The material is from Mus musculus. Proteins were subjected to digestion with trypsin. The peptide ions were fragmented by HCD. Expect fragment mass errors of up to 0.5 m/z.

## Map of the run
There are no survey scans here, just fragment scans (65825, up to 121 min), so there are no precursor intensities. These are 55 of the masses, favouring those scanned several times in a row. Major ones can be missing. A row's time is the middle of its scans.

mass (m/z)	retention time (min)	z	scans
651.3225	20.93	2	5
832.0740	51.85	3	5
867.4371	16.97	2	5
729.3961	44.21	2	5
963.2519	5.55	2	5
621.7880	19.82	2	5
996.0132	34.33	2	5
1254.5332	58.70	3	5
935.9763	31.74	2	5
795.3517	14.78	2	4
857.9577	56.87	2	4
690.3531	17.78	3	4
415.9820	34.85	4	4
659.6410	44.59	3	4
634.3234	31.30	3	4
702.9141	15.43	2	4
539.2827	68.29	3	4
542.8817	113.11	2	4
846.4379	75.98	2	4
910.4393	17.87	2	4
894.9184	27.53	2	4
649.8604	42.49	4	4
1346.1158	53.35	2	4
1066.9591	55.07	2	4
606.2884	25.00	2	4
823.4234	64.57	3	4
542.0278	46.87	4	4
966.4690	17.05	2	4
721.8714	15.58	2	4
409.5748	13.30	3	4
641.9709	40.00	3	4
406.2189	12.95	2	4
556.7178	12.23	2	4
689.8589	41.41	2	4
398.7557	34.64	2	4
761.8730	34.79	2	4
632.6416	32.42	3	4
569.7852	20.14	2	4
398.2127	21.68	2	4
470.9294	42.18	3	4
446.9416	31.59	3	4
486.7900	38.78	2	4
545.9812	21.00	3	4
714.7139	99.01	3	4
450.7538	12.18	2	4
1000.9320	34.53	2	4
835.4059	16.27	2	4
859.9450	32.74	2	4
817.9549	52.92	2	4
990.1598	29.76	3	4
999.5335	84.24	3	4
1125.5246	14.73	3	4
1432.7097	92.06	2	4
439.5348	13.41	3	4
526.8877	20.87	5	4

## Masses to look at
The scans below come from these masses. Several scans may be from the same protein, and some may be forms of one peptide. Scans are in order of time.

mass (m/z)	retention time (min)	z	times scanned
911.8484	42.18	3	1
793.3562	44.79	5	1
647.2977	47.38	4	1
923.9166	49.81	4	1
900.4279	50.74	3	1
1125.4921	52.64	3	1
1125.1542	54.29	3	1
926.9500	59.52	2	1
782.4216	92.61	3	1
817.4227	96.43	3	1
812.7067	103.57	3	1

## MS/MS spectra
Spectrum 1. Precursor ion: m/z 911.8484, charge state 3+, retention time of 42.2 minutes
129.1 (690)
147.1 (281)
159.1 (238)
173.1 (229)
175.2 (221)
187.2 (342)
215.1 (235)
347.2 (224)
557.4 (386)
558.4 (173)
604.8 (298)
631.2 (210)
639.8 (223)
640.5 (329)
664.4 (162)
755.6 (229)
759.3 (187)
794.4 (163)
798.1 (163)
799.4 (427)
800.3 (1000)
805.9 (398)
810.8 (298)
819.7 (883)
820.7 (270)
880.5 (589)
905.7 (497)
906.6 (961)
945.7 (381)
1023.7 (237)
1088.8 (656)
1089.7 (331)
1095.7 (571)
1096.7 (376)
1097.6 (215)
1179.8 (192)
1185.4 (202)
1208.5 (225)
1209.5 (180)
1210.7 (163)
Putative peptide: RIEAEEAIKGLNGQKPLGAAEPITVK selected as M+1
Assignment confidence: highly likely
Peak assignments:
- 147.1: y1
- 347.2: y3
- 557.4: y5
- 1095.7: y11
- 799.4: b7
- 755.6: b14 2+
- 819.7: b15 2+
- 1088.8: b21 2+
- 1023.7: b9-NH3
- 129.1: a1 or y1-H2O
- 905.7: prec-H2O 3+
- 558.4: y5 iso1
- 1096.7: y11 iso1

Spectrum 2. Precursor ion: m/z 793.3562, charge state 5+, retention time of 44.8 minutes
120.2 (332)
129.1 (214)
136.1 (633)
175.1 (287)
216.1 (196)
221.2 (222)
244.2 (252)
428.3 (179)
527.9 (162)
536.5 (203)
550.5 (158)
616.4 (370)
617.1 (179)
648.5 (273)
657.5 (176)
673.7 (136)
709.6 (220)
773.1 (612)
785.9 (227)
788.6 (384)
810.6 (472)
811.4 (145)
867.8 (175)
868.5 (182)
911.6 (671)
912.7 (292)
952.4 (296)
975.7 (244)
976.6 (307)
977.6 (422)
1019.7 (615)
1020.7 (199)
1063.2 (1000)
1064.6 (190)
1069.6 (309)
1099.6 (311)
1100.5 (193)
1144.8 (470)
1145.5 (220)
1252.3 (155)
Putative peptide: IQGHSEENGFITFSQYSSESDTTADYTTEKYRDR
Assignment confidence: highly likely
Peak assignments:
- 175.1: y1
- 616.4: y9 2+
- 673.7: y10 2+
- 709.6: y11 2+
- 810.6: y13 2+
- 911.6: y15 2+
- 1019.7: y17 2+
- 1063.2: y18 2+
- 1144.8: y19 2+
- 1252.3: y21 2+
- 952.4: b9
- 1099.6: b10
- 550.5: b10 2+
- 657.5: b12 2+
- 428.3: y3-H2O
- 120.2: imm. F
- 136.1: imm. Y
- 1100.5: b10 iso1

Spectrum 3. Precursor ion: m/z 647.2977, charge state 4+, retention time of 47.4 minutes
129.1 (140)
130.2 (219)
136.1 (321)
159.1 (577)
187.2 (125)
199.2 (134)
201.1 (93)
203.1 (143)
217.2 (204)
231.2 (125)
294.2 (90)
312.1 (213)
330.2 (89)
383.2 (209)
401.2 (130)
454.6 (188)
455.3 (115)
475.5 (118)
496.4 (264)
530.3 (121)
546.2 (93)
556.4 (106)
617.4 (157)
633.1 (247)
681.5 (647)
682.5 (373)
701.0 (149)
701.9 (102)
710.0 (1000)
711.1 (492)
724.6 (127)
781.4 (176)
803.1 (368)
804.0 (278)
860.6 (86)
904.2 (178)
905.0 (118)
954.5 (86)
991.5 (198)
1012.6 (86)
Putative peptide: ESLAYSESDWGPSLDDYDRRPK
Assignment confidence: almost certain
Peak assignments:
- 556.4: y4
- 475.5: y7 2+
- 633.1: y10 2+
- 681.5: y11 2+
- 454.6: y11 3+
- 710.0: y12 2+
- 803.1: y13 2+
- 860.6: y14 2+
- 904.2: y15 2+
- 217.2: b2
- 330.2: b3
- 401.2: b4
- 129.1: y1-H2O
- 130.2: y1-NH3
- 701.0: y12-H2O 2+
- 199.2: b2-H2O
- 312.1: b3-H2O
- 546.2: b5-H2O
- 383.2: b4-H2O or y3-NH3
- 136.1: imm. Y
- 159.1: imm. W

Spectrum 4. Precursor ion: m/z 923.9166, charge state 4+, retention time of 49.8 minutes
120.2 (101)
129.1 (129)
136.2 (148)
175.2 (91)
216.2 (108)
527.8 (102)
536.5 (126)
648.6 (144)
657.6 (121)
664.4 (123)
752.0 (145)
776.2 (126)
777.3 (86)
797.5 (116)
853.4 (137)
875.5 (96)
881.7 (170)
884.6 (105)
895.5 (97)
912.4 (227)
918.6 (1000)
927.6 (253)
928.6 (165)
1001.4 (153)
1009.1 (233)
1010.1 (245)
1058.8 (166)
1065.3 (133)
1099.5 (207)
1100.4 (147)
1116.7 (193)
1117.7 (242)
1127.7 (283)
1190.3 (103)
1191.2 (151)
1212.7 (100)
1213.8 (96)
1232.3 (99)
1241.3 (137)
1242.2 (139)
Putative peptide: IQGHSEENGFITFSQYSSESDTTADYTTEKYR selected as M+1
Assignment confidence: highly likely
Peak assignments:
- 175.2: y1
- 797.5: y6
- 776.2: y13 2+
- 927.6: y16 2+
- 1009.1: y17 2+
- 1116.7: y19 2+
- 1190.3: y20 2+
- 895.5: b8
- 1099.5: b10
- 1212.7: b11
- 657.6: b12 2+
- 918.6: y16-H2O 2+
- 120.2: imm. F
- 136.2: imm. Y
- 1100.4: b10 iso1
- 1213.8: b11 iso1

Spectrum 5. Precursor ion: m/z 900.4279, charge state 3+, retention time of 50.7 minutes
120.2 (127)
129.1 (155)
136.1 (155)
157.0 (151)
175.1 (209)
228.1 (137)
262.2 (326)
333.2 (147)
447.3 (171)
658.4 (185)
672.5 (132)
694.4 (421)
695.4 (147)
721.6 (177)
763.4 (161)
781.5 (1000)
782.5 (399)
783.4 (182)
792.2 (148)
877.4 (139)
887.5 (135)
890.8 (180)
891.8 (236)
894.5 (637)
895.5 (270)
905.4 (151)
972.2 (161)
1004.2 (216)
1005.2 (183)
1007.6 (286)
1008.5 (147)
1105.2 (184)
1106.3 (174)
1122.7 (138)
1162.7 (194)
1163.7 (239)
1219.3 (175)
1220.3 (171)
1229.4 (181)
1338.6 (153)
Putative peptide: FNIDGNNERPTPPPNVDYPLDGEK selected as M+1
Assignment confidence: about even
Lower-ranked matches: FNIDGNNERPTPPPN[Deamidated]VDYPLDGEK, less likely
Peak assignments under the best match:
- 333.2: y3
- 658.4: y6
- 672.5: y12 2+
- 1105.2: y20 2+
- 1162.7: y21 2+
- 1219.3: y22 2+
- 262.2: b2
- 129.1: y1-H2O
- 887.5: b8-NH3
- 894.5: prec-H2O 3+
- 120.2: imm. F
- 136.1: imm. Y

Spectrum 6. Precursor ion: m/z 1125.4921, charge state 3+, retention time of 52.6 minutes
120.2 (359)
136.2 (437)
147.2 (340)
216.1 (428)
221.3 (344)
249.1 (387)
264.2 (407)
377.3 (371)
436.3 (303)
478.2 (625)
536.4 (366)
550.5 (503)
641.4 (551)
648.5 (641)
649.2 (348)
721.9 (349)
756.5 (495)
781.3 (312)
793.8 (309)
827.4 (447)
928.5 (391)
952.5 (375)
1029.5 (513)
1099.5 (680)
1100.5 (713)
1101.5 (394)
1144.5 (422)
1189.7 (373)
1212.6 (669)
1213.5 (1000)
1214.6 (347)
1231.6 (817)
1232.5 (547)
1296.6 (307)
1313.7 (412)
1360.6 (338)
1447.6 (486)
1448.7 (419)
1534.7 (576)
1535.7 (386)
Putative peptide: IQGHSEENGFITFSQYSSESDTTADYTTEK selected as M+2
Assignment confidence: more likely than not
Lower-ranked matches: IQGHSEENGFITFSQ[Deamidated]YSSESDTTADYTTEK selected as M+1, less likely; IQGHSEEN[Deamidated]GFITFSQYSSESDTTADYTTEK selected as M+1, less likely
The 1 Da shift has two readings: isotope or deamidation.
Peak assignments under the best match:
- 147.2: y1
- 377.3: y3
- 478.2: y4
- 641.4: y5
- 756.5: y6
- 827.4: y7
- 928.5: y8
- 1029.5: y9
- 1144.5: y10
- 1231.6: y11
- 1360.6: y12
- 1447.6: y13
- 1534.7: y14
- 1296.6: y23 2+
- 436.3: b4
- 781.3: b7
- 952.5: b9
- 1099.5: b10
- 550.5: b10 2+
- 1212.6: b11
- 1313.7: b12
- 120.2: imm. F
- 136.2: imm. Y
- 1232.5: y11 iso1
- 1448.7: y13 iso1
- 1535.7: y14 iso1

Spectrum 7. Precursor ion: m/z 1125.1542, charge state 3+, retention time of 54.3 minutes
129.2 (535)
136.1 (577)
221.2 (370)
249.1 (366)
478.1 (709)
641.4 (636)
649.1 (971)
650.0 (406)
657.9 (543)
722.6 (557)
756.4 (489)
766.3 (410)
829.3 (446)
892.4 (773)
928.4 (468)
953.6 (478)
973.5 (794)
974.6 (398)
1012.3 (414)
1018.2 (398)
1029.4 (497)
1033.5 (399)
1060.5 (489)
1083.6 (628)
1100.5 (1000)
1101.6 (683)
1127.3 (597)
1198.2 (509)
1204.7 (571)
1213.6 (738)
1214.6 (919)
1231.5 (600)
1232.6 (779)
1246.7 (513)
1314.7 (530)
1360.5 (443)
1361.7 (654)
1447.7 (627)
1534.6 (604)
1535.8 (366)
Putative peptide: IQGHSEEN[Deamidated]GFITFSQYSSESDTTADYTTEK
Assignment confidence: more likely than not
Lower-ranked matches: IQ[Deamidated]GHSEENGFITFSQYSSESDTTADYTTEK, less likely
The doubt is over which residue is modified.
Peak assignments under the best match:
- 478.1: y4
- 641.4: y5
- 756.4: y6
- 928.4: y8
- 1029.4: y9
- 1231.5: y11
- 1360.5: y12
- 1447.7: y13
- 1534.6: y14
- 1361.7: y24 2+
- 953.6: b9
- 1100.5: b10
- 1213.6: b11
- 1314.7: b12
- 657.9: b12 2+
- 129.2: y1-H2O
- 136.1: imm. Y
- 1101.6: b10 iso1
- 1535.8: y14 iso1

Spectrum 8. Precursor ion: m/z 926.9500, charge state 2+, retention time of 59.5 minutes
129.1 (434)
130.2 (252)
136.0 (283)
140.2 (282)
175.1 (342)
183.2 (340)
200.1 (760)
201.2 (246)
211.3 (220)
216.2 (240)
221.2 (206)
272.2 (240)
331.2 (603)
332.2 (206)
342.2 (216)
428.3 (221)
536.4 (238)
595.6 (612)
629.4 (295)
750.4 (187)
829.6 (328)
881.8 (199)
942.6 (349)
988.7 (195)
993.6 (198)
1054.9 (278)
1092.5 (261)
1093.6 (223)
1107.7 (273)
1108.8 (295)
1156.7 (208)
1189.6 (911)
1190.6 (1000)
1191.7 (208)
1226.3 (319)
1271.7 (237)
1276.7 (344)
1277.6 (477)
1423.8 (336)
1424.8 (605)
Putative peptide: AQMVFSPPLSGSDTYPR
Assignment confidence: almost certain
Peak assignments:
- 175.1: y1
- 272.2: y2
- 536.4: y4
- 1092.5: y10
- 1189.6: y11
- 595.6: y11 2+
- 1276.7: y12
- 1423.8: y13
- 200.1: b2
- 331.2: b3
- 183.2: b2-NH3
- 136.0: imm. Y
- 1093.6: y10 iso1

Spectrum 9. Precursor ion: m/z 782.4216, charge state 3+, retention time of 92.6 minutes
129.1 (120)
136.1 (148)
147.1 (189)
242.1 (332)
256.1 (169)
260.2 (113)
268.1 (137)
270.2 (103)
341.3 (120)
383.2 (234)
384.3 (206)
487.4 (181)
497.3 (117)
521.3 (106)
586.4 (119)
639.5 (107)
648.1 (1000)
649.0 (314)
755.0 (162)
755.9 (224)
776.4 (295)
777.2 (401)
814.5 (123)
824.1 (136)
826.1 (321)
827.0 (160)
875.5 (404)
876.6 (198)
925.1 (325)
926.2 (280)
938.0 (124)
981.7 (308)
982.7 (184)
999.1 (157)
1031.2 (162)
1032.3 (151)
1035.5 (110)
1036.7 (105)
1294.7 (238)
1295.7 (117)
Putative peptide: AALQLVVSPGDPREYLDNFIK
Assignment confidence: highly likely
Peak assignments:
- 147.1: y1
- 260.2: y2
- 521.3: y4
- 1294.7: y10
- 648.1: y10 2+
- 826.1: y14 2+
- 875.5: y15 2+
- 925.1: y16 2+
- 981.7: y17 2+
- 256.1: b3
- 497.3: b5
- 129.1: y1-H2O
- 242.1: y2-H2O
- 776.4: prec-H2O 3+
- 136.1: imm. Y
- 1295.7: y10 iso1

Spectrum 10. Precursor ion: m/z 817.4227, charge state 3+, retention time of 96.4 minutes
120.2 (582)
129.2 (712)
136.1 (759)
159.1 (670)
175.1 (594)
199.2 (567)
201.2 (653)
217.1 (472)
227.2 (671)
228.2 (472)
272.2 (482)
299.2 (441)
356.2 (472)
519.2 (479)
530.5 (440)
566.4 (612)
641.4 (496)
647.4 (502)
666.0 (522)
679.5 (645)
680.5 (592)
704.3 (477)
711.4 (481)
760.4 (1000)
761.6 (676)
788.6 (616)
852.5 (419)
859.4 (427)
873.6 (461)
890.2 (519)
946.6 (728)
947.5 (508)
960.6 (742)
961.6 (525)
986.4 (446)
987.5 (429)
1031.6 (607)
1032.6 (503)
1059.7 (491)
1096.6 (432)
Putative peptide: NAAVEKDAFIMASAASLLQASWR
Assignment confidence: highly likely
Peak assignments:
- 175.1: y1
- 519.2: y4
- 647.4: y5
- 760.4: y6
- 873.6: y7
- 960.6: y8
- 1031.6: y9
- 356.2: b4
- 946.6: b9
- 1059.7: b10
- 530.5: b10 2+
- 120.2: imm. F
- 159.1: imm. W
- 947.5: b9 iso1
- 961.6: y8 iso1
- 1032.6: y9 iso1

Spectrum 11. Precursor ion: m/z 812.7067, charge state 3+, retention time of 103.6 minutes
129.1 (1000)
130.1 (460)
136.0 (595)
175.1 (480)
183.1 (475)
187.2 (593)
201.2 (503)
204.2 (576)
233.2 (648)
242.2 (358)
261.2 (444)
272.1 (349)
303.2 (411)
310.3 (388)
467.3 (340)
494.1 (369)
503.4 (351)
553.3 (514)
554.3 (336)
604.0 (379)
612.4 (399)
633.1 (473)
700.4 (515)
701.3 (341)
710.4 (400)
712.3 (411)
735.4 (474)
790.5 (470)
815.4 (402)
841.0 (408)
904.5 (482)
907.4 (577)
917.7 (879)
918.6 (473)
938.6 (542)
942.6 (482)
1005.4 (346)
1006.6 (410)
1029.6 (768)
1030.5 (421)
Putative peptide: MHMNEFNTMSALSEIFSYVGK
Assignment confidence: almost certain
Peak assignments:
- 204.2: y2
- 303.2: y3
- 553.3: y5
- 700.4: y6
- 942.6: y8
- 1029.6: y9
- 790.5: b6
- 1005.4: b8
- 503.4: b8 2+
- 612.4: b10 2+
- 136.0: imm. Y
- 1030.5: y9 iso1

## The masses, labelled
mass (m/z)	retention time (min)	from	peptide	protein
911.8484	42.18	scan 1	RIEAEEAIKGLNGQKPLGAAEPITVK selected as M+1	Elavl3
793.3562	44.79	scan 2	IQGHSEENGFITFSQYSSESDTTADYTTEKYRDR	Pak5
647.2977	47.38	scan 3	ESLAYSESDWGPSLDDYDRRPK	Pak5
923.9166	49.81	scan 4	IQGHSEENGFITFSQYSSESDTTADYTTEKYR selected as M+1	Pak5
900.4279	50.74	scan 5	FNIDGNNERPTPPPNVDYPLDGEK selected as M+1 (only a guess)	Actr10, if the peptide is right
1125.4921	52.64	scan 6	IQGHSEENGFITFSQYSSESDTTADYTTEK selected as M+2 (uncertain)	Pak5
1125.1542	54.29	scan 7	IQGHSEEN[Deamidated]GFITFSQYSSESDTTADYTTEK (uncertain)	Pak5, if the peptide is right
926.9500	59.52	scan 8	AQMVFSPPLSGSDTYPR	Pak5
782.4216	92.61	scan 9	AALQLVVSPGDPREYLDNFIK	Pak5
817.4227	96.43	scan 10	NAAVEKDAFIMASAASLLQASWR	Myo9a
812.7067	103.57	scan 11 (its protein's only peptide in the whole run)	MHMNEFNTMSALSEIFSYVGK	Plxna4 (rests on one peptide)

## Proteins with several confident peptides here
- Scans 2, 3, 4, 6, 8 and 9: 6 peptides of Serine/threonine-protein kinase PAK 5 (Pak5, Q8C015). These scans cover residues 116-149, 248-269, 336-352 and 434-454 of its 719 residues. Scan 7 may belong here too.